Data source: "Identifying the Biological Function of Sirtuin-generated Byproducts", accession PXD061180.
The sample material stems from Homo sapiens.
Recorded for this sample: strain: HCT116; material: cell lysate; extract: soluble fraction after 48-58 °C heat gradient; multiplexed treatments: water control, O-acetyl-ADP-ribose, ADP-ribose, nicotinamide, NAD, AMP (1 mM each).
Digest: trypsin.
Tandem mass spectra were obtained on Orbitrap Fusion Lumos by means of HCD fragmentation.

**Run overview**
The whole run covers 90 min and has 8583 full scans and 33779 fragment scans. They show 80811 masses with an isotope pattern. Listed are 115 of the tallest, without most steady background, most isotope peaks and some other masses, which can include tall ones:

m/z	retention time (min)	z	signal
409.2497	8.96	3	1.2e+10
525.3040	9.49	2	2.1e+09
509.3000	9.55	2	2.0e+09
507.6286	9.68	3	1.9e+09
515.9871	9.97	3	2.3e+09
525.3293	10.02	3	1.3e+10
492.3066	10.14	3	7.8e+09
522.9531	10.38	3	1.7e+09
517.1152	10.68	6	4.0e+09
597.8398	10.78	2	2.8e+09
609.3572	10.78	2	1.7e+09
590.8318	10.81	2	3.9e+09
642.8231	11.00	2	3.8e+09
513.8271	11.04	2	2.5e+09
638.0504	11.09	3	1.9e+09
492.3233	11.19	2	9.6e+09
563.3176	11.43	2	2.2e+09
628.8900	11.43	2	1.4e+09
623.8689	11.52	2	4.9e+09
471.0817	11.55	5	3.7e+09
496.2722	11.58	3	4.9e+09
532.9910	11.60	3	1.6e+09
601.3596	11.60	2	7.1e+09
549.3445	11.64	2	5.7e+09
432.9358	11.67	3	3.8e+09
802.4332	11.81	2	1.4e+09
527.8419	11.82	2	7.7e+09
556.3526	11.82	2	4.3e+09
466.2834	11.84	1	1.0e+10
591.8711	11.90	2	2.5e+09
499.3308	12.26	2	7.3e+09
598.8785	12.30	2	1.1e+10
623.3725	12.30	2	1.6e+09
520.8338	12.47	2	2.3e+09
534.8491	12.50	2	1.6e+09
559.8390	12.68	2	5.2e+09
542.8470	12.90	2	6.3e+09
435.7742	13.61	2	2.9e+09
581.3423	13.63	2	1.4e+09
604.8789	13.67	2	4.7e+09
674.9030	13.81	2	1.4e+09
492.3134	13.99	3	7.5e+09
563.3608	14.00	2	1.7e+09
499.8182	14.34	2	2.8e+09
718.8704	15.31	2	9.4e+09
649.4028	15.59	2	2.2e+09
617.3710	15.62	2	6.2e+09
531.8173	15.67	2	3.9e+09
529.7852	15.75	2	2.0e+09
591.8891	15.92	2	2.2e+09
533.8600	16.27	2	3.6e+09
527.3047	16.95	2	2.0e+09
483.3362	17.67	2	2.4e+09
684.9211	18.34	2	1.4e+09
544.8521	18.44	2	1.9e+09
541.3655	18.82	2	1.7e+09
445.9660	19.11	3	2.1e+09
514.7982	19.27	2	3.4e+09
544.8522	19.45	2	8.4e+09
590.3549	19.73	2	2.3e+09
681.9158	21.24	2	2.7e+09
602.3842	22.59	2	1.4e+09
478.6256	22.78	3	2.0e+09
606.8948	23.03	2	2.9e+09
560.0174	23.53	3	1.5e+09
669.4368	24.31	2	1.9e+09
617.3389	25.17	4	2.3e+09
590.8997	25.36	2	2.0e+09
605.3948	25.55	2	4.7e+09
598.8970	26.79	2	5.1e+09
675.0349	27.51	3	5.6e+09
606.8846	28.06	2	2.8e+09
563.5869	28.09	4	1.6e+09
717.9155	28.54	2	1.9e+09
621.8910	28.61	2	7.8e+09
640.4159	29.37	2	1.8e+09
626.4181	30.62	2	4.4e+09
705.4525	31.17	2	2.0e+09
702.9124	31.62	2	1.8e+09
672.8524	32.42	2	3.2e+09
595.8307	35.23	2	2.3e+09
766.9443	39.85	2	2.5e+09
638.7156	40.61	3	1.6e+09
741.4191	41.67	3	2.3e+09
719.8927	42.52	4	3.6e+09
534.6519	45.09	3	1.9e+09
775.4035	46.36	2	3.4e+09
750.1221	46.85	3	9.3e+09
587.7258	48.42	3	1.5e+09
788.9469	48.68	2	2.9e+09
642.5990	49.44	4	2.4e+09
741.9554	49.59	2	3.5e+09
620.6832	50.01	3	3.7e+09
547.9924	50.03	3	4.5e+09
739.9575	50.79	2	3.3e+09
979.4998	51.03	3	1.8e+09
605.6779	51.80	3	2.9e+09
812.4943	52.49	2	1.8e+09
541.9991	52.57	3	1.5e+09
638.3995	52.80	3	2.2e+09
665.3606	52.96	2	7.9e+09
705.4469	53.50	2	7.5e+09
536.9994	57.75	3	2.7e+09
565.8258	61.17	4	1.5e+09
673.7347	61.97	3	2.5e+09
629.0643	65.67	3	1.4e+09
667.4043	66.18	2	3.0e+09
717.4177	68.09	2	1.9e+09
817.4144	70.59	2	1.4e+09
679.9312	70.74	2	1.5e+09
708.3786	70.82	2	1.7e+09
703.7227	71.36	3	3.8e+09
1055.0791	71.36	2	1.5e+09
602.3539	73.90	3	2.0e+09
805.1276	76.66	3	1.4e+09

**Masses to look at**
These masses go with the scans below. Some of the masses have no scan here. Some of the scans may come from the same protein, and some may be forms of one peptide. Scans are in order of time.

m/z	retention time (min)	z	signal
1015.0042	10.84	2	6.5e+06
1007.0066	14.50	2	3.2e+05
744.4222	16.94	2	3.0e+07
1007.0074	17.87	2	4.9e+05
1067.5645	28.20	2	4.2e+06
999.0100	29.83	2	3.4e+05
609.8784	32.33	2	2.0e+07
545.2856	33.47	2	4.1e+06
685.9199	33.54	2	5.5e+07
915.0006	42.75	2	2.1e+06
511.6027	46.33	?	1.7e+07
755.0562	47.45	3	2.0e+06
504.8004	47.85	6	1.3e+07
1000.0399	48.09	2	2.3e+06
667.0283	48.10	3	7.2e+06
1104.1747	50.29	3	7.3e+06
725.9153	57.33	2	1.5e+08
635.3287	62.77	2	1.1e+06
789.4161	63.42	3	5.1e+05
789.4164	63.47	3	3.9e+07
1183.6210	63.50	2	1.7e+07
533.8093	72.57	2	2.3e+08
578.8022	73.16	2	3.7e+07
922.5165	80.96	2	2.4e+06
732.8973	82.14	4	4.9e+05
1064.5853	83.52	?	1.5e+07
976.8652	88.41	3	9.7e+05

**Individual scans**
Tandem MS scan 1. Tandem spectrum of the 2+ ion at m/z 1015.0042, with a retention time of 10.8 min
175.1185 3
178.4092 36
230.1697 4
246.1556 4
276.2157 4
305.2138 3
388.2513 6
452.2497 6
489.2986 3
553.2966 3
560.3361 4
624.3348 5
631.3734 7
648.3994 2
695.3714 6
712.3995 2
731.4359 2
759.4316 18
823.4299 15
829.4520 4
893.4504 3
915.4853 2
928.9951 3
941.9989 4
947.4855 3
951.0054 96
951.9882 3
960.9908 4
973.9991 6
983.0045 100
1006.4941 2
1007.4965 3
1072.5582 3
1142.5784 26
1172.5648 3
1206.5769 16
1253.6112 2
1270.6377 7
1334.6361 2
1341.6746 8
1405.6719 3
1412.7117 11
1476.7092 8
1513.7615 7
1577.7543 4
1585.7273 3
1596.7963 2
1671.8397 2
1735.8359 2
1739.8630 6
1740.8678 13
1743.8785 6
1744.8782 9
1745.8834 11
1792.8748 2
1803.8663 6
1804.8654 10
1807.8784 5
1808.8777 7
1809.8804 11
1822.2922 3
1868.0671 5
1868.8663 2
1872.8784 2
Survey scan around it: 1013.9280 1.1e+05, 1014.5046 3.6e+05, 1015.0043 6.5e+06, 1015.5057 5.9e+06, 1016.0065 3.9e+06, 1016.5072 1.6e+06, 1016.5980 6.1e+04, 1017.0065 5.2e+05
First choice: (tmtpro)-M(ox)TAAQPSETTVGNM(ox)VR (prob. 90%)
Marked peaks: 175.1185 [y1], 305.2138 [cleaved tag], 452.2497 [b1], 489.2986 [b2-CH4SO], 553.2966 [b2], 560.3361 [b3-CH4SO], 624.3348 [b3], 631.3734 [b4-CH4SO], 695.3714 [b4], 759.4316 [b5-CH4SO], 823.4299 [b5], 829.4520 [y8-CH4SO], 893.4504 [y8], 983.0045 [parent-CH4SO(2+)], 1006.4941 [parent-NH3(2+)], 1072.5582 [b8-CH4SO], 1142.5784 [y11-CH4SO], 1206.5769 [y11], 1270.6377 [y12-CH4SO], 1334.6361 [y12], 1341.6746 [y13-CH4SO], 1405.6719 [y13], 1412.7117 [y14-CH4SO], 1476.7092 [y14], 1513.7615 [y15-CH4SO], 1577.7543 [y15]

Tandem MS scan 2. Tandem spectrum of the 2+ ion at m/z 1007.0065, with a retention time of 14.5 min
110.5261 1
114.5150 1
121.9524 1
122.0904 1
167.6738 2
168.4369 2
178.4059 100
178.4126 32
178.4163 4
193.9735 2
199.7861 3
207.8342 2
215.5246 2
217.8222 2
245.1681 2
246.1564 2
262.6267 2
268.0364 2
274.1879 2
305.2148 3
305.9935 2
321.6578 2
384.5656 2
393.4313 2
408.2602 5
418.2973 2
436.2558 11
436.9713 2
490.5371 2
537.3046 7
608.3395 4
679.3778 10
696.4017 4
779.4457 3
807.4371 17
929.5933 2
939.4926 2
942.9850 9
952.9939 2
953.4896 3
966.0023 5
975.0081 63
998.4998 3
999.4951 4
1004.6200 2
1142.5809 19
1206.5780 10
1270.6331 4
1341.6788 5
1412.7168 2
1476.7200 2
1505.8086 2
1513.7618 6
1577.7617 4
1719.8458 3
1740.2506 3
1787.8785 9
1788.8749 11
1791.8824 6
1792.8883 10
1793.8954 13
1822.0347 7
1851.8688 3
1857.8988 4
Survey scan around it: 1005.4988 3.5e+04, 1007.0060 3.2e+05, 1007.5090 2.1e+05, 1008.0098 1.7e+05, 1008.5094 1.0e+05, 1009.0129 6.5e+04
Compared with scan 1, this peptide measures about 16.00 Da lighter. The peaks in common include that scan's y11, y14 and y15. Shifted by that mass: that scan's b1 to 436.2558, b2 to 537.3046, b3 to 608.3395, b4 to 679.3778, b5 to 807.4371.
First choice: (tmtpro)-MTAAQPSETTVGNM(ox)VR (prob. 90%)
Marked peaks: 274.1879 [y2], 305.2148 [cleaved tag], 408.2602 [a1], 436.2558 [b1], 537.3046 [b2], 608.3395 [b3], 679.3778 [b4], 779.4457 [a5], 807.4371 [b5], 975.0081 [parent-CH4SO(2+)], 998.4998 [parent-NH3(2+)], 1142.5809 [y11-CH4SO], 1206.5780 [y11], 1270.6331 [y12-CH4SO], 1341.6788 [y13-CH4SO], 1412.7168 [y14-CH4SO], 1476.7200 [y14], 1513.7618 [y15-CH4SO], 1577.7617 [y15]

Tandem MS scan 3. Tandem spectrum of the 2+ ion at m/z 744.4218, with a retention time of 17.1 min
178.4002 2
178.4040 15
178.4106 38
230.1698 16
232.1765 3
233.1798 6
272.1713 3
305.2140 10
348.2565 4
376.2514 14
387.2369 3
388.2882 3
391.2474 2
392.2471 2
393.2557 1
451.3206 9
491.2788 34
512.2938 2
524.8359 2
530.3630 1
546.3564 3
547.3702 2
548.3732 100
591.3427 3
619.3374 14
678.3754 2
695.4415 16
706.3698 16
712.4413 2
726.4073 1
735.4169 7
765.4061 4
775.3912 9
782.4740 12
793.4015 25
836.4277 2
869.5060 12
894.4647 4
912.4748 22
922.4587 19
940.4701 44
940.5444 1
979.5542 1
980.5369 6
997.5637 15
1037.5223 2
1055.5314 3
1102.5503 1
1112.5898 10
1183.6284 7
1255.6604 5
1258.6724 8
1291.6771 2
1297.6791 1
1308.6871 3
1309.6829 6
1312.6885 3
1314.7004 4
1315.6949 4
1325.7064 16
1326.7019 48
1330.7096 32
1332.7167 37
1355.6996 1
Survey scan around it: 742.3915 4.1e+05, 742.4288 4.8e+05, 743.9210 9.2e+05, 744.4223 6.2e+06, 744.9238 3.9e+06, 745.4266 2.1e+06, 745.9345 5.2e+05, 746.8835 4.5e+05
First choice: (tmtpro)-ADQSSFPK(tmtpro) (prob. 99%)
Marked peaks: 305.2140 [cleaved tag], 348.2565 [a1], 376.2514 [b1], 451.3206 [y1], 491.2788 [b2], 530.3630 [y2-H2O], 548.3732 [y2], 591.3427 [a3], 619.3374 [b3], 678.3754 [a4], 695.4415 [y3], 706.3698 [b4], 735.4169 [parent-H2O(2+)], 765.4061 [a5], 775.3912 [b5-H2O], 782.4740 [y4], 793.4015 [b5], 869.5060 [y5], 912.4748 [a6], 922.4587 [b6-H2O], 940.4701 [b6], 979.5542 [y6-H2O], 980.5369 [y6-NH3], 997.5637 [y6], 1037.5223 [b7], 1112.5898 [y7]

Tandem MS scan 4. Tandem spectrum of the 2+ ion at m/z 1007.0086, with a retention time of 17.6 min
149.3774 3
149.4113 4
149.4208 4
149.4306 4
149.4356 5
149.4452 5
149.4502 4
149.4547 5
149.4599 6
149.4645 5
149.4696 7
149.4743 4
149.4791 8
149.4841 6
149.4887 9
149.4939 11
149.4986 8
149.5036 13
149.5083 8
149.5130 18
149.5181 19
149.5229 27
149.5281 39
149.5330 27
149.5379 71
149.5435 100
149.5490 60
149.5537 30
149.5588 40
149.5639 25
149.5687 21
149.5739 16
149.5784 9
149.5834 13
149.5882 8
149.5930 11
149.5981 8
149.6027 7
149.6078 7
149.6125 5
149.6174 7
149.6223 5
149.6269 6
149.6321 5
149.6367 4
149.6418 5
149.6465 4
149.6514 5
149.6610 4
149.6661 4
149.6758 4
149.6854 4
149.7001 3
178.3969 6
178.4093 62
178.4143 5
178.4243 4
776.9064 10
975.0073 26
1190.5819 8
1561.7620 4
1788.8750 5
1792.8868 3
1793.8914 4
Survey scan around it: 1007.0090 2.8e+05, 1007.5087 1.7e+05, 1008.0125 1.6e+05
First choice: (tmtpro)-M(ox)TAAQPSETTVGNMVR (prob. 60%)
Marked peaks: 975.0073 [parent-CH4SO(2+)], 1190.5819 [y11], 1561.7620 [y15]

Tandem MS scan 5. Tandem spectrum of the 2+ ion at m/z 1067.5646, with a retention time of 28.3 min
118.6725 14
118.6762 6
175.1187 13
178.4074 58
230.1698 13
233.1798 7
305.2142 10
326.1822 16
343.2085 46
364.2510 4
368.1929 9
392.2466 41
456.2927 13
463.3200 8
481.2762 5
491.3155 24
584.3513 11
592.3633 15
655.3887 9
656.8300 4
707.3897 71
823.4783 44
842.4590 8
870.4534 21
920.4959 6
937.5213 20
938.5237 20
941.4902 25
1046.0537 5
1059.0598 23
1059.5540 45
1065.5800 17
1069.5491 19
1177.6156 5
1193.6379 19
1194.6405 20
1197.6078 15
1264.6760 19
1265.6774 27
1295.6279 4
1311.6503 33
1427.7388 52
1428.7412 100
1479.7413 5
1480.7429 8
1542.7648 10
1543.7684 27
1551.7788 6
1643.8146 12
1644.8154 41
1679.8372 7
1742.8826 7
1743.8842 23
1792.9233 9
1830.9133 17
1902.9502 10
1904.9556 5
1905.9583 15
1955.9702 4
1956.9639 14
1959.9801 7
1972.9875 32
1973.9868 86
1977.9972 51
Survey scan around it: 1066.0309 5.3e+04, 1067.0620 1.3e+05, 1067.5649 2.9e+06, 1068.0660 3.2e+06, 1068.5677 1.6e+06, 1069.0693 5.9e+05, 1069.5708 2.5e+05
First choice: (tmtpro)-SVTDYAQQNPAAQIPAR (prob. 99%)
Marked peaks: 175.1187 [y1], 305.2142 [cleaved tag], 326.1822 [y3-NH3], 343.2085 [y3], 364.2510 [a1], 368.1929 [int PAAQ], 392.2466 [b1], 456.2927 [y4], 463.3200 [a2], 481.2762 [int PAAQI], 491.3155 [b2], 584.3513 [y5], 592.3633 [b3], 655.3887 [y6], 707.3897 [b4], 823.4783 [y8], 842.4590 [a5], 870.4534 [b5], 920.4959 [y9-NH3], 937.5213 [y9], 938.5237 [y9+i], 941.4902 [b6], 1059.0598 [parent-NH3(2+)], 1059.5540 [parent-NH3(2+)+i], 1065.5800 [y10], 1069.5491 [b7], 1193.6379 [y11], 1194.6405 [y11+i], 1197.6078 [b8], 1264.6760 [y12], 1265.6774 [y12+i], 1311.6503 [b9], 1427.7388 [y13], 1479.7413 [b11], 1480.7429 [b11+i], 1542.7648 [y14], 1643.8146 [y15], 1742.8826 [y16]

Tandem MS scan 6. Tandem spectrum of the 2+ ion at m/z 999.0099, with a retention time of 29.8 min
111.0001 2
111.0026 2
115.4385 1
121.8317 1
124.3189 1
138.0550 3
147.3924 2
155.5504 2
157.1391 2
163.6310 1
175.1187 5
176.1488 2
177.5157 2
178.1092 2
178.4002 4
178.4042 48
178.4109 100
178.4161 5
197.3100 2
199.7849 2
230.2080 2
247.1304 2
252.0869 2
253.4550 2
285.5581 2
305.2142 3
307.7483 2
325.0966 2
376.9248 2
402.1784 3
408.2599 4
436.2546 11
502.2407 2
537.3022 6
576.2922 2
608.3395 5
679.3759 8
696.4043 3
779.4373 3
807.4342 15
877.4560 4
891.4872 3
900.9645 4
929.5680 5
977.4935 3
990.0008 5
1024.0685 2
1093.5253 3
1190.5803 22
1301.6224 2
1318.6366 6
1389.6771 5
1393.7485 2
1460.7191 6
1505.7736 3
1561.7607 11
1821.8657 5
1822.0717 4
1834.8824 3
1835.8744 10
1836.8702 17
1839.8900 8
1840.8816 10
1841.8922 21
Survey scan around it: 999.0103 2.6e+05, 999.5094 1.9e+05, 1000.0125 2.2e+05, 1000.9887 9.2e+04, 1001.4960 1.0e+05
Relative to scan 2, the neutral mass is about 15.99 Da lighter. Shared peaks include that scan's b1, b2, b3, b4 and b5. Shifted by that mass: that scan's y11 to 1190.5803, y14 to 1460.7191, y15 to 1561.7607.
First choice: (tmtpro)-MTAAQPSETTVGNMVR (prob. 99%)
Marked peaks: 175.1187 [y1], 305.2142 [cleaved tag], 402.1784 [int VGNM], 408.2599 [a1], 436.2546 [b1], 502.2407 [y4-NH3], 537.3022 [b2], 576.2922 [y5], 608.3395 [b3], 679.3759 [b4], 779.4373 [a5], 807.4342 [b5], 877.4560 [y8], 990.0008 [parent-H2O(2+)], 1093.5253 [y10], 1190.5803 [y11], 1301.6224 [y12-NH3], 1318.6366 [y12], 1389.6771 [y13], 1460.7191 [y14], 1561.7607 [y15]

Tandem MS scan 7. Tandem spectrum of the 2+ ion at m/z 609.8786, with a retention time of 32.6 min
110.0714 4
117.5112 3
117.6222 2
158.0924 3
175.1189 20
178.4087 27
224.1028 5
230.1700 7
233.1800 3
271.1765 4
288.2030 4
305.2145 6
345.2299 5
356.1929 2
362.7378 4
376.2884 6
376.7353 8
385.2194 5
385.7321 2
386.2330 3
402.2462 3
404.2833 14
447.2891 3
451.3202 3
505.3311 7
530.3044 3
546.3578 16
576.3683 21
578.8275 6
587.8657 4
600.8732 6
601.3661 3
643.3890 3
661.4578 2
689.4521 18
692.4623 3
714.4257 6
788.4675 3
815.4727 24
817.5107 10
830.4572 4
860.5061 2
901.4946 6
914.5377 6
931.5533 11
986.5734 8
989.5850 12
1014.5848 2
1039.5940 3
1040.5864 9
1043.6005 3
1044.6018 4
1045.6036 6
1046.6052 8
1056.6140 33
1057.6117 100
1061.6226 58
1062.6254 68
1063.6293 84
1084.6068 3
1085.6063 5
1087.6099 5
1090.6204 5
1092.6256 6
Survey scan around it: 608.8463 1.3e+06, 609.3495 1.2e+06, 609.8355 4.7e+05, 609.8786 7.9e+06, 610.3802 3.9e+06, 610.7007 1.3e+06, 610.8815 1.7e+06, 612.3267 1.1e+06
First choice: (tmtpro)-VTALQNLR (prob. 99%)
Marked peaks: 158.0924 [y1-NH3], 175.1189 [y1], 271.1765 [y2-NH3], 288.2030 [y2], 305.2145 [cleaved tag], 356.1929 [int LQN], 376.2884 [a1], 385.2194 [y3-NH3], 402.2462 [y3], 404.2833 [b1], 505.3311 [b2], 530.3044 [y4], 576.3683 [b3], 600.8732 [parent-H2O(2+)], 601.3661 [parent-NH3(2+)], 643.3890 [y5], 661.4578 [a4], 689.4521 [b4], 714.4257 [y6], 815.4727 [y7], 817.5107 [b5], 931.5533 [b6]

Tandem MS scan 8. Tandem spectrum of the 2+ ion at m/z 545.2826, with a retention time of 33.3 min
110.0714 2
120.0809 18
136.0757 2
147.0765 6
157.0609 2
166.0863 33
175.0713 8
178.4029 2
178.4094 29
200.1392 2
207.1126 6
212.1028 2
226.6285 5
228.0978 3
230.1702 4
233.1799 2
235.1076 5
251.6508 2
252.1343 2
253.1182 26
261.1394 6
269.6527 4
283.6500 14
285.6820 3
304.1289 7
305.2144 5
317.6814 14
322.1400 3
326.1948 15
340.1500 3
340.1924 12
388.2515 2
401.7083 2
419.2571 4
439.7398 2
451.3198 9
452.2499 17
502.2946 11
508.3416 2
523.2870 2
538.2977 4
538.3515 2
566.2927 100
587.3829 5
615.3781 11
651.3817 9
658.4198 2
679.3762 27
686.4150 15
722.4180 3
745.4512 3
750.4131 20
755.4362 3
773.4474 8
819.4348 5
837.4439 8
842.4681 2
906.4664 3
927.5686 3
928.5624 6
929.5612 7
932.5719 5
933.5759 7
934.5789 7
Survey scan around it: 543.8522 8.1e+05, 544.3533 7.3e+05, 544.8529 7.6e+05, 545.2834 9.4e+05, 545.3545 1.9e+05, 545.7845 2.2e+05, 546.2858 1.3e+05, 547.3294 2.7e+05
First choice: (tmtpro)-M(ox)NLASSF (prob. 99%)
Marked peaks: 120.0809 [Imm-F], 147.0765 [int SS-CO], 157.0609 [int SS-H2O], 166.0863 [y1], 175.0713 [int SS], 235.1076 [y2-H2O], 253.1182 [y2], 305.2144 [cleaved tag], 322.1400 [y3-H2O], 340.1500 [y3], 452.2499 [b1], 502.2946 [b2-CH4SO], 538.2977 [a2], 566.2927 [b2], 615.3781 [b3-CH4SO], 651.3817 [a3], 679.3762 [b3], 686.4150 [b4-CH4SO], 722.4180 [a4], 750.4131 [b4], 773.4474 [b5-CH4SO], 819.4348 [b5-H2O], 837.4439 [b5], 906.4664 [b6-H2O]

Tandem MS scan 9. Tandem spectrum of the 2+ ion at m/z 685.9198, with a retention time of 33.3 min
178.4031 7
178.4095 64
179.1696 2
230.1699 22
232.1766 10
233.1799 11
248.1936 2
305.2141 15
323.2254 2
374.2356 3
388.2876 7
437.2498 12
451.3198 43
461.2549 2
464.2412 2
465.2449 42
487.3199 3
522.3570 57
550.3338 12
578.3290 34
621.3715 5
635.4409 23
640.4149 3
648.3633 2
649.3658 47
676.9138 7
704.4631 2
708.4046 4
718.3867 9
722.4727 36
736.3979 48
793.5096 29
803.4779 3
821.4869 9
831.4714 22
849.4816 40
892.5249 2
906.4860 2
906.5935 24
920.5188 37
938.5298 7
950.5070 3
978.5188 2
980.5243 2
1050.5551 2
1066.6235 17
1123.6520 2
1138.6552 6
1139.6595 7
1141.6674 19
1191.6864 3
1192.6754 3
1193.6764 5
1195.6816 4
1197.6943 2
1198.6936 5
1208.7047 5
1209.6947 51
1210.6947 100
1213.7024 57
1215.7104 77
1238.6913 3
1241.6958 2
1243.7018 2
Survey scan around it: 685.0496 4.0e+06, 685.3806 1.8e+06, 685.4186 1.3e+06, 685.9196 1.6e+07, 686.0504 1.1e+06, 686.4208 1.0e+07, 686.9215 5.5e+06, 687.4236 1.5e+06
First choice: (tmtpro)-C(cam)LASIAK(tmtpro) (prob. 99%)
Marked peaks: 305.2141 [cleaved tag], 437.2498 [a1], 451.3198 [y1], 465.2449 [b1], 522.3570 [y2], 550.3338 [a2], 578.3290 [b2], 621.3715 [a3], 635.4409 [y3], 649.3658 [b3], 676.9138 [parent-H2O(2+)], 704.4631 [y4-H2O], 708.4046 [a4], 718.3867 [b4-H2O], 722.4727 [y4], 736.3979 [b4], 793.5096 [y5], 821.4869 [a5], 831.4714 [b5-H2O], 849.4816 [b5], 892.5249 [a6], 906.5935 [y6], 920.5188 [b6]

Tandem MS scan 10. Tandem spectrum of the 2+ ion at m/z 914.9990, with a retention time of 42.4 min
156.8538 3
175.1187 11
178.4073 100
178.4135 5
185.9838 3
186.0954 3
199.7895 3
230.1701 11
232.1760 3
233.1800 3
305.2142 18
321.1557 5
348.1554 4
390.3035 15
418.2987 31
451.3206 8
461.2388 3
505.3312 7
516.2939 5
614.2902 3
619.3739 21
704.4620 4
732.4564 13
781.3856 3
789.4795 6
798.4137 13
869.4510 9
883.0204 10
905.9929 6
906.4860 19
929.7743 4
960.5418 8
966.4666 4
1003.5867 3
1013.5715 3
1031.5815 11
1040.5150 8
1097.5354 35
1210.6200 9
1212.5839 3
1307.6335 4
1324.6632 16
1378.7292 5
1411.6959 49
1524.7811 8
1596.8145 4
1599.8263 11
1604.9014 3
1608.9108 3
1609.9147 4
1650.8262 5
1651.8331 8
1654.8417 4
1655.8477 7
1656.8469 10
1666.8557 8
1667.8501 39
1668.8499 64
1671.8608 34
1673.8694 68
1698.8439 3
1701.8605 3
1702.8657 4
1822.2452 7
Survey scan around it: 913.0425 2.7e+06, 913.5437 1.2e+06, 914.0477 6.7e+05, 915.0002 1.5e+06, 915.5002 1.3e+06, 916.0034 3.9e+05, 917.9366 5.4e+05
First choice: (tmtpro)-ISNIGGNAPSYIYR (prob. 99%)
Marked peaks: 175.1187 [y1], 305.2142 [cleaved tag], 321.1557 [y2-NH3], 348.1554 [int PSY], 390.3035 [a1], 418.2987 [b1], 461.2388 [int PSYI], 505.3312 [b2], 619.3739 [b3], 704.4620 [a4], 732.4564 [b4], 781.3856 [y6-NH3], 789.4795 [b5], 798.4137 [y6], 869.4510 [y7], 905.9929 [parent-H2O(2+)], 906.4860 [parent-NH3(2+)], 960.5418 [b7], 966.4666 [y8-NH3], 1003.5867 [a8], 1013.5715 [b8-H2O], 1031.5815 [b8], 1040.5150 [y9], 1097.5354 [y10], 1210.6200 [y11], 1307.6335 [y12-NH3], 1324.6632 [y12], 1378.7292 [b11], 1411.6959 [y13]

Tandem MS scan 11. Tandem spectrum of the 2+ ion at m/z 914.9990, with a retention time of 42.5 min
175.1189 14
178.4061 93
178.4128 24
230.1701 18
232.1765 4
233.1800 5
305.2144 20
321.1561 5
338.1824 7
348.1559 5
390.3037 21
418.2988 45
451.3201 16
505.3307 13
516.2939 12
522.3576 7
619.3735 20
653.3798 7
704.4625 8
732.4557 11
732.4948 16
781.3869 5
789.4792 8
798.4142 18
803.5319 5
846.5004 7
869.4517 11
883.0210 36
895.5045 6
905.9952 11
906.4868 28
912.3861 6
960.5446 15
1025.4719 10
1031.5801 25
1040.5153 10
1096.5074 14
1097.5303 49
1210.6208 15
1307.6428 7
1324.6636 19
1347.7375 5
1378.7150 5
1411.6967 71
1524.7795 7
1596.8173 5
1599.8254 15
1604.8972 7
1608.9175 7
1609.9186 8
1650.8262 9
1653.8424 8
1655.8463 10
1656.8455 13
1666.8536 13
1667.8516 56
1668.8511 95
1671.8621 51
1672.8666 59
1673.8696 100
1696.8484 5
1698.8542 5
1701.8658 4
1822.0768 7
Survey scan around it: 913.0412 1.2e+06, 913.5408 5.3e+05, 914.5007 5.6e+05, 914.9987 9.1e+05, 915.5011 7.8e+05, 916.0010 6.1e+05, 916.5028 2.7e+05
The same precursor as scan 10 and at about the same time. Shared peaks include that scan's y1, y6, y7, y9, y10, y11, y12 and y13.
First choice: (tmtpro)-ISNIGGNAPSYIYR (prob. 99%)
Marked peaks: 175.1189 [y1], 305.2144 [cleaved tag], 321.1561 [y2-NH3], 338.1824 [y2], 348.1559 [int PSY], 390.3037 [a1], 418.2988 [b1], 505.3307 [b2], 619.3735 [b3], 704.4625 [a4], 732.4557 [b4], 781.3869 [y6-NH3], 789.4792 [b5], 798.4142 [y6], 846.5004 [b6], 869.4517 [y7], 905.9952 [parent-H2O(2+)], 906.4868 [parent-NH3(2+)], 960.5446 [b7], 1031.5801 [b8], 1040.5153 [y9], 1097.5303 [y10], 1210.6208 [y11], 1307.6428 [y12-NH3], 1324.6636 [y12], 1411.6967 [y13]

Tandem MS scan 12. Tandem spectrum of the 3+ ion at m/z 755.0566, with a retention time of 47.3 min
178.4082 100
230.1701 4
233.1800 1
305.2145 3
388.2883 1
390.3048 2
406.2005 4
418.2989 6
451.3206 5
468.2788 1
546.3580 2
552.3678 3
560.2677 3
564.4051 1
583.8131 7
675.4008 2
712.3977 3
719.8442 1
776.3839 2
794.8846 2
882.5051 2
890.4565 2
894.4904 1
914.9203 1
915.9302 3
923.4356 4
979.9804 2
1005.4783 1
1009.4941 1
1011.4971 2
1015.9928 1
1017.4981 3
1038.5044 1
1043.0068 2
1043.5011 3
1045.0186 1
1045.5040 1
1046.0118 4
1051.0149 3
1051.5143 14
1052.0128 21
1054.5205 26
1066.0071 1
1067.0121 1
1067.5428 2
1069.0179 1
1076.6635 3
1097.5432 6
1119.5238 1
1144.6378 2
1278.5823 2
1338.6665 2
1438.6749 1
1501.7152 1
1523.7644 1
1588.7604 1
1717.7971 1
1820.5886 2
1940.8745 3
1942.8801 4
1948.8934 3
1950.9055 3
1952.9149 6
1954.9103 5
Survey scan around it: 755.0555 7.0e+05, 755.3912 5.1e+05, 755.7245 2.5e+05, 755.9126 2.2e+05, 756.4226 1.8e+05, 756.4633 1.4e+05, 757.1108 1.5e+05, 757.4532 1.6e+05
First choice: (tmtpro)-IQESYGDVYGIC(cam)TK(tmtpro), carrying a sodium ion in place of a proton (+21.982 Da) at an undetermined site (prob. 40%)
Marked peaks: 305.2145 [cleaved tag], 390.3048 [a1], 418.2989 [b1], 451.3206 [y1], 546.3580 [b2], 552.3678 [y2], 675.4008 [b3], 712.3977 [y3], 794.8846 [y11(2+)], 882.5051 [y5], 914.9203 [y13-NH3(2+)], 923.4356 [y13(2+)], 1119.5238 [b7], 1144.6378 [y7], 1338.6665 [y9], 1438.6749 [b10], 1588.7604 [y11], 1717.7971 [y12]

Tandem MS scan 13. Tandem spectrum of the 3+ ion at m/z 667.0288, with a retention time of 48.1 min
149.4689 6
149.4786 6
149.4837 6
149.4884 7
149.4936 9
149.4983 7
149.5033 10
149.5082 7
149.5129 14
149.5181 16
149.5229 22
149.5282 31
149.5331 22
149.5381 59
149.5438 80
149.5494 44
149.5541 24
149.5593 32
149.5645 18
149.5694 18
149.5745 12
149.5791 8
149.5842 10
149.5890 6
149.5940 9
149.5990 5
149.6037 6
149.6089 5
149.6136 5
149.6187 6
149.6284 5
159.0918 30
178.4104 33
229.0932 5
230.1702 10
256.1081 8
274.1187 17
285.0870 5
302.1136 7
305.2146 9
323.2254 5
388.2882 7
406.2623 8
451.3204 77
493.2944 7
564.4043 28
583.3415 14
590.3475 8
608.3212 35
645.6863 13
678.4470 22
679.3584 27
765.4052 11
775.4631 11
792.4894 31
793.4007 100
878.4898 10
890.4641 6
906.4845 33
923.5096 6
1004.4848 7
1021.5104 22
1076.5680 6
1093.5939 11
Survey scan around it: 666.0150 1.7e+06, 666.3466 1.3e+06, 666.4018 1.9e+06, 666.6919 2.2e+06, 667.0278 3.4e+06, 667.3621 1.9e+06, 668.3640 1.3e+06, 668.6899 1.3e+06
First choice: (tmtpro)-TSDANIN(deam)WNNLK(tmtpro) (prob. 99%)
Marked peaks: 159.0918 [Imm-W], 305.2146 [cleaved tag], 406.2623 [b1], 451.3204 [y1], 493.2944 [b2], 564.4043 [y2], 608.3212 [b3], 678.4470 [y3], 679.3584 [b4], 765.4052 [a5], 775.4631 [y4-NH3], 792.4894 [y4], 793.4007 [b5], 878.4898 [a6], 906.4845 [b6], 1004.4848 [b7-NH3], 1021.5104 [b7], 1076.5680 [y6-NH3], 1093.5939 [y6]

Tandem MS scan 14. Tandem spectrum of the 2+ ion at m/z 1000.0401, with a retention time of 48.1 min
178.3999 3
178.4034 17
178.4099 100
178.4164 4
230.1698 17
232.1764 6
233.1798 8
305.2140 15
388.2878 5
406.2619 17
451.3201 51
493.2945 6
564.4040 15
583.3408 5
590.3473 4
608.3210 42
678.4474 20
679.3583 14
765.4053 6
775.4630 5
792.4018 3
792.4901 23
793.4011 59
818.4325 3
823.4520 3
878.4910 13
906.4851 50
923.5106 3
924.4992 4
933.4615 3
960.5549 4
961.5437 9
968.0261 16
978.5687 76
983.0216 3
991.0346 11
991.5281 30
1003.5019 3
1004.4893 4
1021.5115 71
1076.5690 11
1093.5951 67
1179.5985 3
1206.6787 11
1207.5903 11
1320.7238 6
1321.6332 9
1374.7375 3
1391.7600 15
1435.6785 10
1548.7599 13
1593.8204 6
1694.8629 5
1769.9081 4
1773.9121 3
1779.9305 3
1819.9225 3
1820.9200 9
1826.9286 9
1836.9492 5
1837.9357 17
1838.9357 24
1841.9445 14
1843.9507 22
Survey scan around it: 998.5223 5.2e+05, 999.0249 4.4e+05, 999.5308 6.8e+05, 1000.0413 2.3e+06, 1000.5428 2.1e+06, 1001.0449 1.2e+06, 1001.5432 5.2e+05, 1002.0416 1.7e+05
Same neutral mass as scan 13, at another charge and at about the same time. The peaks in common include that scan's b5, b6, b7, y1, y2, y3, y4 and y6.
First choice: (tmtpro)-TSDANIN(deam)WNNLK(tmtpro) (prob. 99%)
Marked peaks: 305.2140 [cleaved tag], 406.2619 [b1], 451.3201 [y1], 493.2945 [b2], 564.4040 [y2], 608.3210 [b3], 678.4474 [y3], 679.3583 [b4], 765.4053 [a5], 775.4630 [y4-NH3], 792.4901 [y4], 793.4011 [b5], 878.4910 [a6], 906.4851 [b6], 961.5437 [y5-NH3], 978.5687 [y5], 991.0346 [parent-H2O(2+)], 991.5281 [parent-NH3(2+)], 1003.5019 [b7-H2O], 1004.4893 [b7-NH3], 1021.5115 [b7], 1076.5690 [y6-NH3], 1093.5951 [y6], 1179.5985 [a8], 1206.6787 [y7], 1207.5903 [b8], 1320.7238 [y8], 1321.6332 [b9], 1374.7375 [y9-NH3], 1391.7600 [y9], 1435.6785 [b10], 1548.7599 [b11], 1593.8204 [y11]

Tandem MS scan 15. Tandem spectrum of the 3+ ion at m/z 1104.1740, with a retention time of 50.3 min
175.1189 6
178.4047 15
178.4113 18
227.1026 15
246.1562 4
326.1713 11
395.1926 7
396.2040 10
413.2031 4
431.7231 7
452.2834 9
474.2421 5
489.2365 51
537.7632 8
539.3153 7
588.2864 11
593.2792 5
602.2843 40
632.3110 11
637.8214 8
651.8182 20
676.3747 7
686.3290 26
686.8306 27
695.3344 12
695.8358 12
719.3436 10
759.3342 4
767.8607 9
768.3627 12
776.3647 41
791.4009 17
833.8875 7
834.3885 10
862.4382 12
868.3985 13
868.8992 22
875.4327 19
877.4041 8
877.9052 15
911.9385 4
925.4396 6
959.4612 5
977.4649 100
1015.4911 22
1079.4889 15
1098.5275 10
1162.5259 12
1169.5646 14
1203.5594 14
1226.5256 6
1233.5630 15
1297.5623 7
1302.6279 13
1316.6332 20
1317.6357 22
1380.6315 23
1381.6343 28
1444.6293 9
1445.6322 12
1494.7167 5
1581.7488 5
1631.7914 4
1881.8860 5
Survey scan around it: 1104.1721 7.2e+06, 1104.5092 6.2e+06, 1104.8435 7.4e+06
First choice: (tmtpro)-FSHDADPEVSYNSIFAM(ox)GM(ox)VGSGTNNAR (prob. 99%)
Marked peaks: 175.1189 [y1], 227.1026 [int PE], 246.1562 [y2], 326.1713 [int PEV], 396.2040 [b4(2+)], 413.2031 [int PEVS], 431.7231 [b5(2+)], 452.2834 [b1], 474.2421 [y4], 489.2365 [b6(2+)], 537.7632 [b7(2+)], 539.3153 [b2], 593.2792 [b8-H2O(2+)], 602.2843 [b8(2+)], 632.3110 [y6], 651.8182 [b9(2+)], 676.3747 [b3], 686.3290 [b10-H2O(2+)], 686.8306 [b10-H2O(2+)+i], 695.3344 [b10(2+)], 695.8358 [b10(2+)+i], 719.3436 [y7], 759.3342 [y8-NH3], 767.8607 [b11-H2O(2+)], 768.3627 [b11-H2O(2+)+i], 776.3647 [y8], 791.4009 [b4], 833.8875 [b12(2+)], 834.3885 [b12(2+)+i], 862.4382 [b5], 868.3985 [b13-H2O(2+)], 868.8992 [b13-H2O(2+)+i], 875.4327 [y9], 877.4041 [b13(2+)], 877.9052 [b13(2+)+i], 925.4396 [b14-NH3(2+)], 959.4612 [b6-H2O], 977.4649 [b6], 1015.4911 [y11-CH4SO], 1079.4889 [y11], 1162.5259 [y12-CH4SO], 1203.5594 [b8], 1226.5256 [y12], 1233.5630 [y13-CH4SO], 1297.5623 [y13], 1302.6279 [b9], 1380.6315 [y14-CH4SO], 1381.6343 [y14-CH4SO+i], 1444.6293 [y14], 1445.6322 [y14+i]

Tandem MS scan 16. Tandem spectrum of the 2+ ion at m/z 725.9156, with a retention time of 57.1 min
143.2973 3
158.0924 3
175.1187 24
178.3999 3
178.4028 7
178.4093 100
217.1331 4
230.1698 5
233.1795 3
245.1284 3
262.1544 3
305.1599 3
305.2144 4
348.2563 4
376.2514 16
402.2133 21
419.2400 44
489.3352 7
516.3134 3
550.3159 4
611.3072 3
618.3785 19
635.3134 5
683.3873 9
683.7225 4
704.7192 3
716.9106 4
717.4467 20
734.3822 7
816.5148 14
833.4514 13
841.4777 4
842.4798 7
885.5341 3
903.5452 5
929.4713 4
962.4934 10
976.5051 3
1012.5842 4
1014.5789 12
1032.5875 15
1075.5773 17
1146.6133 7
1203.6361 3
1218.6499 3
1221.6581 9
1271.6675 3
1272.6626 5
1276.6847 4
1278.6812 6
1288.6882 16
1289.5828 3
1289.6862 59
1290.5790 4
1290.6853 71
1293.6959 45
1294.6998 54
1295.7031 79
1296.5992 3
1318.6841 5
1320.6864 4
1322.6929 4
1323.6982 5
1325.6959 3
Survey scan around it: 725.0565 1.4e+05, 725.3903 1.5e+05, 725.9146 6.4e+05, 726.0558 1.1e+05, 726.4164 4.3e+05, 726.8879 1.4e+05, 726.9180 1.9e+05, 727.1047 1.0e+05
First choice: (tmtpro)-ALEVVSEPFR (prob. 99%)
Marked peaks: 158.0924 [y1-NH3], 175.1187 [y1], 305.1599 [y2-NH3], 305.2144 [cleaved tag], 348.2563 [a1], 376.2514 [b1], 402.2133 [y3-NH3], 419.2400 [y3], 489.3352 [b2], 618.3785 [b3], 635.3134 [y5], 716.9106 [parent-H2O(2+)], 717.4467 [b4], 734.3822 [y6], 816.5148 [b5], 833.4514 [y7], 885.5341 [b6-H2O], 903.5452 [b6], 962.4934 [y8], 1014.5789 [b7-H2O], 1032.5875 [b7], 1075.5773 [y9]

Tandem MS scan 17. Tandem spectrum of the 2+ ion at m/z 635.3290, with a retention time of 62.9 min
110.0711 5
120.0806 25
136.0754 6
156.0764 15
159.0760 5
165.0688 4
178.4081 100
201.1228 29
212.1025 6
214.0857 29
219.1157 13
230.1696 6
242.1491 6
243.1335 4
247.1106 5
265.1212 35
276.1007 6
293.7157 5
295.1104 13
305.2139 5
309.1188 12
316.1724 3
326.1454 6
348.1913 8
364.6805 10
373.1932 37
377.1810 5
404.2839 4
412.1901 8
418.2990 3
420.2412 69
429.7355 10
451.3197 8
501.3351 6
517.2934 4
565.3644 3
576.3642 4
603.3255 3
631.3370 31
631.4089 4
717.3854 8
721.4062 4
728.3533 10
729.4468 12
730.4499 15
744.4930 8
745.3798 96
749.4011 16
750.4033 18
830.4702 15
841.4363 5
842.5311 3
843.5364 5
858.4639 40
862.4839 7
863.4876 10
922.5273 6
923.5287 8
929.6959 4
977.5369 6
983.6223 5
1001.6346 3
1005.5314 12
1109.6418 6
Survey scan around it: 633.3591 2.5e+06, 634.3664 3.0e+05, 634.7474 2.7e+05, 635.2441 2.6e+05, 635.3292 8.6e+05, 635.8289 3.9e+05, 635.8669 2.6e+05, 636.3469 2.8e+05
First choice: (tmtpro)-DPNNLFM(ox)V (prob. 99%)
Marked peaks: 120.0806 [Imm-F], 201.1228 [y2-CH4SO], 247.1106 [y2-H2O], 265.1212 [y2], 305.2139 [cleaved tag], 326.1454 [int PNN], 348.1913 [y3-CH4SO], 412.1901 [y3], 420.2412 [b1], 517.2934 [b2], 603.3255 [parent-CH4SO(2+)], 631.3370 [b3], 717.3854 [a4], 728.3533 [b4-NH3], 745.3798 [b4], 830.4702 [a5], 841.4363 [b5-NH3], 858.4639 [b5], 977.5369 [a6], 1005.5314 [b6]

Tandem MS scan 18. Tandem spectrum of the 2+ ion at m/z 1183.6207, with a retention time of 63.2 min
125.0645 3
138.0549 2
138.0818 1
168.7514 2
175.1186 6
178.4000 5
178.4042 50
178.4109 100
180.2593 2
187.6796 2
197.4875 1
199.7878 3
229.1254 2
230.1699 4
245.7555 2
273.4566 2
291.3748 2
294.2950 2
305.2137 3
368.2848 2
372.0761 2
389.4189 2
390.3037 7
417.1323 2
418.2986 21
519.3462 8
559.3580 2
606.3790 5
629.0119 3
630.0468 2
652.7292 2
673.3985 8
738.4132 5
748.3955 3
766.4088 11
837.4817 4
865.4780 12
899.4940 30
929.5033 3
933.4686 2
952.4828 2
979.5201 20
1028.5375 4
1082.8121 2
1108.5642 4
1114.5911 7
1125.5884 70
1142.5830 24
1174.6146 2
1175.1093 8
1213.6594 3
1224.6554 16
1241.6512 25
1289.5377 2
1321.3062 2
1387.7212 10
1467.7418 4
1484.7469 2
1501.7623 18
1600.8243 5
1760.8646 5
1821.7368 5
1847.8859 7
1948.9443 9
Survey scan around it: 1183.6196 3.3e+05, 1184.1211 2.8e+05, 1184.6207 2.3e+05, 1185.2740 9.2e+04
First choice: (tmtpro)-LTSC(cam)VNYVPEPENSALLR (prob. 99%)
Marked peaks: 175.1186 [y1], 305.2137 [cleaved tag], 390.3037 [a1], 418.2986 [b1], 519.3462 [b2], 559.3580 [y5], 606.3790 [b3], 673.3985 [y6], 738.4132 [a4], 748.3955 [b4-H2O], 766.4088 [b4], 837.4817 [a5], 865.4780 [b5], 899.4940 [y8], 979.5201 [b6], 1028.5375 [y9], 1108.5642 [y10-NH3], 1114.5911 [a7], 1125.5884 [y10], 1142.5830 [b7], 1174.6146 [parent-H2O(2+)], 1175.1093 [parent-NH3(2+)], 1213.6594 [a8], 1224.6554 [y11], 1241.6512 [b8], 1387.7212 [y12], 1467.7418 [b10], 1484.7469 [y13-NH3], 1501.7623 [y13], 1600.8243 [y14], 1760.8646 [y15], 1847.8859 [y16], 1948.9443 [y17]

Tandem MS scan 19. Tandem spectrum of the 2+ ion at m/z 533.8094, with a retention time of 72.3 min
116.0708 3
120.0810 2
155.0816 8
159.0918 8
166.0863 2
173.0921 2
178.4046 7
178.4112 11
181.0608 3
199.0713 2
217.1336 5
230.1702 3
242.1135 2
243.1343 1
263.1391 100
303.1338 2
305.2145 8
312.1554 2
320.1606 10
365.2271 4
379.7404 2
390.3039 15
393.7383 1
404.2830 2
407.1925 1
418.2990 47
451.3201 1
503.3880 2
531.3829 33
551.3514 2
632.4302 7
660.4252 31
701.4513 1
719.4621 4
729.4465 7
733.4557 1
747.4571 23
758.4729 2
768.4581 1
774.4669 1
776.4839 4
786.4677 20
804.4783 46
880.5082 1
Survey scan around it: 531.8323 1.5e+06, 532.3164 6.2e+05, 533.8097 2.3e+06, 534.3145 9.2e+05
First choice: (tmtpro)-ILESGPF (prob. 99%)
Marked peaks: 120.0810 [Imm-F], 155.0816 [int GP], 166.0863 [y1], 242.1135 [int SGP], 243.1343 [int LE], 263.1391 [y2], 305.2145 [cleaved tag], 320.1606 [y3], 390.3039 [a1], 407.1925 [y4], 418.2990 [b1], 503.3880 [a2], 531.3829 [b2], 632.4302 [a3], 660.4252 [b3], 719.4621 [a4], 729.4465 [b4-H2O], 747.4571 [b4], 776.4839 [a5], 786.4677 [b5-H2O], 804.4783 [b5]

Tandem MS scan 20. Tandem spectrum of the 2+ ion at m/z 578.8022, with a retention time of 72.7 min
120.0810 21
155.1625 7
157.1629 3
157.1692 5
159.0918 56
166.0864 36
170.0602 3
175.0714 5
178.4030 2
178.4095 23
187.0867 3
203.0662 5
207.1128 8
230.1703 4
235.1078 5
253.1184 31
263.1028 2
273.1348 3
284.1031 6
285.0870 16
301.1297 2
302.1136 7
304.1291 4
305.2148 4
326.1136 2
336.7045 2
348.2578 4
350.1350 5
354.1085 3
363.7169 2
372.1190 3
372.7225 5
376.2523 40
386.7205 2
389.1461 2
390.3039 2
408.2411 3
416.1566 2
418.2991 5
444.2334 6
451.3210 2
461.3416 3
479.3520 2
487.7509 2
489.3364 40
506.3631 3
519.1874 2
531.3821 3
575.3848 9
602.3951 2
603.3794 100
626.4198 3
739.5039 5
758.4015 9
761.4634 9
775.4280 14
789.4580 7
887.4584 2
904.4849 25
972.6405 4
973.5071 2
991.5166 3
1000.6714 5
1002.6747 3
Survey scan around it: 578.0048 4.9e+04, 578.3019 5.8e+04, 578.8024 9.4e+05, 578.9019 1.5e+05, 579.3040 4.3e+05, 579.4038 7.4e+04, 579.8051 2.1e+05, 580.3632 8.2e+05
First choice: (tmtpro)-ALNWDSF (prob. 98%)
Marked peaks: 120.0810 [Imm-F], 159.0918 [Imm-W], 166.0864 [y1], 175.0714 [int DS-CO], 203.0662 [int DS], 235.1078 [y2-H2O], 253.1184 [y2], 273.1348 [int NW-CO], 301.1297 [int NW], 302.1136 [int WD], 305.2148 [cleaved tag], 348.2578 [a1], 350.1350 [y3-H2O], 376.2523 [b1], 389.1461 [int WDS], 416.1566 [int NWD], 461.3416 [a2], 489.3364 [b2], 575.3848 [a3], 603.3794 [b3], 761.4634 [a4], 789.4580 [b4], 887.4584 [b5-NH3], 904.4849 [b5], 973.5071 [b6-H2O], 991.5166 [b6]

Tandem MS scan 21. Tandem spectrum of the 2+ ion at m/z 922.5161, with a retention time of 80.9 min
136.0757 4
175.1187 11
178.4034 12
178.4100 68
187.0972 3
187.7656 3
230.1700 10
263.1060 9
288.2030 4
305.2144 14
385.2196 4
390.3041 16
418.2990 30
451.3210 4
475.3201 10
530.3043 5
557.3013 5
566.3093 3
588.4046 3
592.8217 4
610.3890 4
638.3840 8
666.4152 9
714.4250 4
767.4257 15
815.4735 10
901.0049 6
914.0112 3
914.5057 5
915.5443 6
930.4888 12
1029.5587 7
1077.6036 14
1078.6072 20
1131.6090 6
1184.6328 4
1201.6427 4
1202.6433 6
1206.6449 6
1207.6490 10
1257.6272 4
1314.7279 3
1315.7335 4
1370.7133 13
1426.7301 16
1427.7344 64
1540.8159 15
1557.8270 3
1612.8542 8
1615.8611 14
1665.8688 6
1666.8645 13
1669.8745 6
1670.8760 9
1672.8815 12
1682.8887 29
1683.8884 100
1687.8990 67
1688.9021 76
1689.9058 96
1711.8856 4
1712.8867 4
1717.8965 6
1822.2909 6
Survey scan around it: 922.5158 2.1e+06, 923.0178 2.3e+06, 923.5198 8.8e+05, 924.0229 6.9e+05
Relative to scan 7, the neutral mass is about 625.28 Da heavier. The peaks in common include that scan's y1, y2, y4, y6 and y7. Moved by the same mass: that scan's b1 to 1029.5587 (b6 here), b3 to 1201.6427 (b8 here), b4 to 1314.7279 (b9 here).
First choice: (tmtpro)-LGYEYVTALQNLR (prob. 99%)
Marked peaks: 136.0757 [Imm-Y], 175.1187 [y1], 288.2030 [y2], 305.2144 [cleaved tag], 385.2196 [y3-NH3], 390.3041 [a1], 418.2990 [b1], 475.3201 [b2], 530.3043 [y4], 610.3890 [a3], 638.3840 [b3], 714.4250 [y6], 767.4257 [b4], 815.4735 [y7], 930.4888 [b5], 1029.5587 [b6], 1077.6036 [y9], 1201.6427 [b8], 1202.6433 [b8+i], 1206.6449 [y10], 1314.7279 [b9], 1315.7335 [b9+i], 1426.7301 [y12]

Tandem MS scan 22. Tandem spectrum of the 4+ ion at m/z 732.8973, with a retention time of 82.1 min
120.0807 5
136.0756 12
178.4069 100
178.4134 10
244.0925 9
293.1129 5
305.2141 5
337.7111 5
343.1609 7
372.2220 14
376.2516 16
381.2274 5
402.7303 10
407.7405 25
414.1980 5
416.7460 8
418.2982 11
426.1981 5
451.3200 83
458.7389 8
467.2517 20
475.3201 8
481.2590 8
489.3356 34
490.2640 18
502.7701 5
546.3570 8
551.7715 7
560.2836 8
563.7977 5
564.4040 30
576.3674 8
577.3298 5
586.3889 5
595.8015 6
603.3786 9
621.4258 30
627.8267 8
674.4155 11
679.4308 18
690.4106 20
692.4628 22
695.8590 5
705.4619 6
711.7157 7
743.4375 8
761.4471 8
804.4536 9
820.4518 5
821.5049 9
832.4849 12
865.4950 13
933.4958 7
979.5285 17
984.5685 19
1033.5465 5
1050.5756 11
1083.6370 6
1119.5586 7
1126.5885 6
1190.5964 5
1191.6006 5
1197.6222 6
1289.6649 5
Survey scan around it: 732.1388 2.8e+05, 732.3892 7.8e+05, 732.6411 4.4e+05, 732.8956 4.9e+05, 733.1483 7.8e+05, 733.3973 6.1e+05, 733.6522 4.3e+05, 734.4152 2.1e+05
First choice: (tmtpro)-AISNNEADAVTLDGGLVYEAGLK(tmtpro) (prob. 90%)
Marked peaks: 136.0756 [Imm-Y], 305.2141 [cleaved tag], 343.1609 [int LDGG], 376.2516 [b1], 451.3200 [y1], 489.3356 [b2], 564.4040 [y2], 576.3674 [b3], 621.4258 [y3], 690.4106 [b4], 692.4628 [y4], 804.4536 [b5], 821.5049 [y5], 933.4958 [b6], 984.5685 [y6], 1083.6370 [y7], 1119.5586 [b8], 1190.5964 [b9], 1191.6006 [b9+i], 1289.6649 [b10]

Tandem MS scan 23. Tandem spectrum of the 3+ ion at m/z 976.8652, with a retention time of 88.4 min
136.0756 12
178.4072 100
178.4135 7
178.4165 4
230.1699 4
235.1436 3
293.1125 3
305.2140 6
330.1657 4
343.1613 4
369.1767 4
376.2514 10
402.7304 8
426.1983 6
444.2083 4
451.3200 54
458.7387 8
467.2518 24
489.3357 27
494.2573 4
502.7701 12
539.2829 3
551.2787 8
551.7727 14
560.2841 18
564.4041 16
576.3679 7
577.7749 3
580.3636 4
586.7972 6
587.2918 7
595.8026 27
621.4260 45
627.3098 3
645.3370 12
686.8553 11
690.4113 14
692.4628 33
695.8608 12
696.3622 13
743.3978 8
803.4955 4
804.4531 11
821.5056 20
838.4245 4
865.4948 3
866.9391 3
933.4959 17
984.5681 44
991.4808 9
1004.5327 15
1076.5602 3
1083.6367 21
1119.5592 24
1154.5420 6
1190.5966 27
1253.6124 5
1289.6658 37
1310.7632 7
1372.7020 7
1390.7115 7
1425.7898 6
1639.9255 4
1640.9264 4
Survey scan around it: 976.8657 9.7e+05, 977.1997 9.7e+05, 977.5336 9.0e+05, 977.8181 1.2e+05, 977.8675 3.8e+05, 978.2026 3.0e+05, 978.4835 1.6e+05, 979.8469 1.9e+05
The same neutral mass as scan 22, at another charge, but 6 min later. The peaks in common include that scan's b10, y1, y2, y3, y4, y5, y6 and y7.
First choice: (tmtpro)-AISNNEADAVTLDGGLVYEAGLK(tmtpro) (prob. 99%)
Marked peaks: 136.0756 [Imm-Y], 293.1125 [int YE], 305.2140 [cleaved tag], 330.1657 [int TLD], 343.1613 [int LDGG], 376.2514 [b1], 451.3200 [y1], 489.3357 [b2], 564.4041 [y2], 576.3679 [b3], 621.4260 [y3], 690.4113 [b4], 692.4628 [y4], 803.4955 [y5-H2O], 804.4531 [b5], 821.5056 [y5], 933.4959 [b6], 984.5681 [y6], 1004.5327 [b7], 1083.6367 [y7], 1119.5592 [b8], 1190.5966 [b9], 1289.6658 [b10], 1310.7632 [y10], 1372.7020 [b11-H2O], 1390.7115 [b11], 1425.7898 [y11], 1639.9255 [y13], 1640.9264 [y13+i]

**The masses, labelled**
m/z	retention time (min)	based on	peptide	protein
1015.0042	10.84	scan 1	(tmtpro)-M(ox)TAAQPSETTVGNM(ox)VR	EIF2B2
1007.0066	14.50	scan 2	(tmtpro)-MTAAQPSETTVGNM(ox)VR	EIF2B2
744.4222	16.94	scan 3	(tmtpro)-ADQSSFPK(tmtpro)	TF of Bos taurus, a contaminant
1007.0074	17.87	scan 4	(tmtpro)-M(ox)TAAQPSETTVGNMVR (uncertain)	EIF2B2, if the peptide is right
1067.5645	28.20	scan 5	(tmtpro)-SVTDYAQQNPAAQIPAR	a variant or close relative of MYO6
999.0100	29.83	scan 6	(tmtpro)-MTAAQPSETTVGNMVR	EIF2B2
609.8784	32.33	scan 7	(tmtpro)-VTALQNLR	TF of Bos taurus, a contaminant
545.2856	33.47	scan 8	(tmtpro)-M(ox)NLASSF	PSMD2
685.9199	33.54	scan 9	(tmtpro)-C(cam)LASIAK(tmtpro)	TF of Bos taurus, a contaminant
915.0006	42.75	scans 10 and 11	(tmtpro)-ISNIGGNAPSYIYR	EIF2B2
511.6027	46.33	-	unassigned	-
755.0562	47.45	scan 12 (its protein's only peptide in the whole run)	(tmtpro)-IQESYGDVYGIC(cam)TK(tmtpro), carrying a sodium ion in place of a proton (+21.982 Da) at an undetermined site (only a guess)	ATP2B1, if the peptide is right (rests on one peptide)
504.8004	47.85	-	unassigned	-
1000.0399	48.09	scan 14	(tmtpro)-TSDANIN(deam)WNNLK(tmtpro)	TF of Bos taurus, a contaminant
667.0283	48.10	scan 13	(tmtpro)-TSDANIN(deam)WNNLK(tmtpro)	TF of Bos taurus, a contaminant
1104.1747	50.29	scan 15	(tmtpro)-FSHDADPEVSYNSIFAM(ox)GM(ox)VGSGTNNAR	PSMD2
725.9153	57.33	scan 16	(tmtpro)-ALEVVSEPFR	PSMD2
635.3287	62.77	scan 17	(tmtpro)-DPNNLFM(ox)V	PSMD2
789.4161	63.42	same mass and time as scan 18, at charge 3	(tmtpro)-LTSC(cam)VNYVPEPENSALLR	PSMD2
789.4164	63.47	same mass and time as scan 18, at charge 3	(tmtpro)-LTSC(cam)VNYVPEPENSALLR	PSMD2
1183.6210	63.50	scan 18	(tmtpro)-LTSC(cam)VNYVPEPENSALLR	PSMD2
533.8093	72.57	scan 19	(tmtpro)-ILESGPF	TF of Bos taurus, a contaminant
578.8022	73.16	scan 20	(tmtpro)-ALNWDSF	CAPG
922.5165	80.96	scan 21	(tmtpro)-LGYEYVTALQNLR	TF of Bos taurus, a contaminant
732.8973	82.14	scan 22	(tmtpro)-AISNNEADAVTLDGGLVYEAGLK(tmtpro)	TF of Bos taurus, a contaminant
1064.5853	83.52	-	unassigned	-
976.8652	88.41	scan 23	(tmtpro)-AISNNEADAVTLDGGLVYEAGLK(tmtpro)	TF of Bos taurus, a contaminant

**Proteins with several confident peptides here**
- Scans 1, 2, 6, 10 and 11: 2 peptides of Translation initiation factor eIF2B subunit beta (EIF2B2, P49770). These scans cover residues 68-83 and 325-338 of its 351 residues. Scan 4 may belong here too.
- Scans 3, 7, 9, 13, 14, 19, 21, 22 and 23: 7 peptides of Serotransferrin (TF, Q29443, Bos taurus), a common contaminant. These scans cover residues 48-54, 69-91, 180-187, 338-350, 457-468 and 663-669 of its 704 residues.
- Scans 8, 15, 16, 17 and 18: 5 peptides of 26S proteasome non-ATPase regulatory subunit 2 (PSMD2, Q13200). These scans cover residues 233-250, 370-376, 579-588, 713-740 and 755-762 of its 908 residues.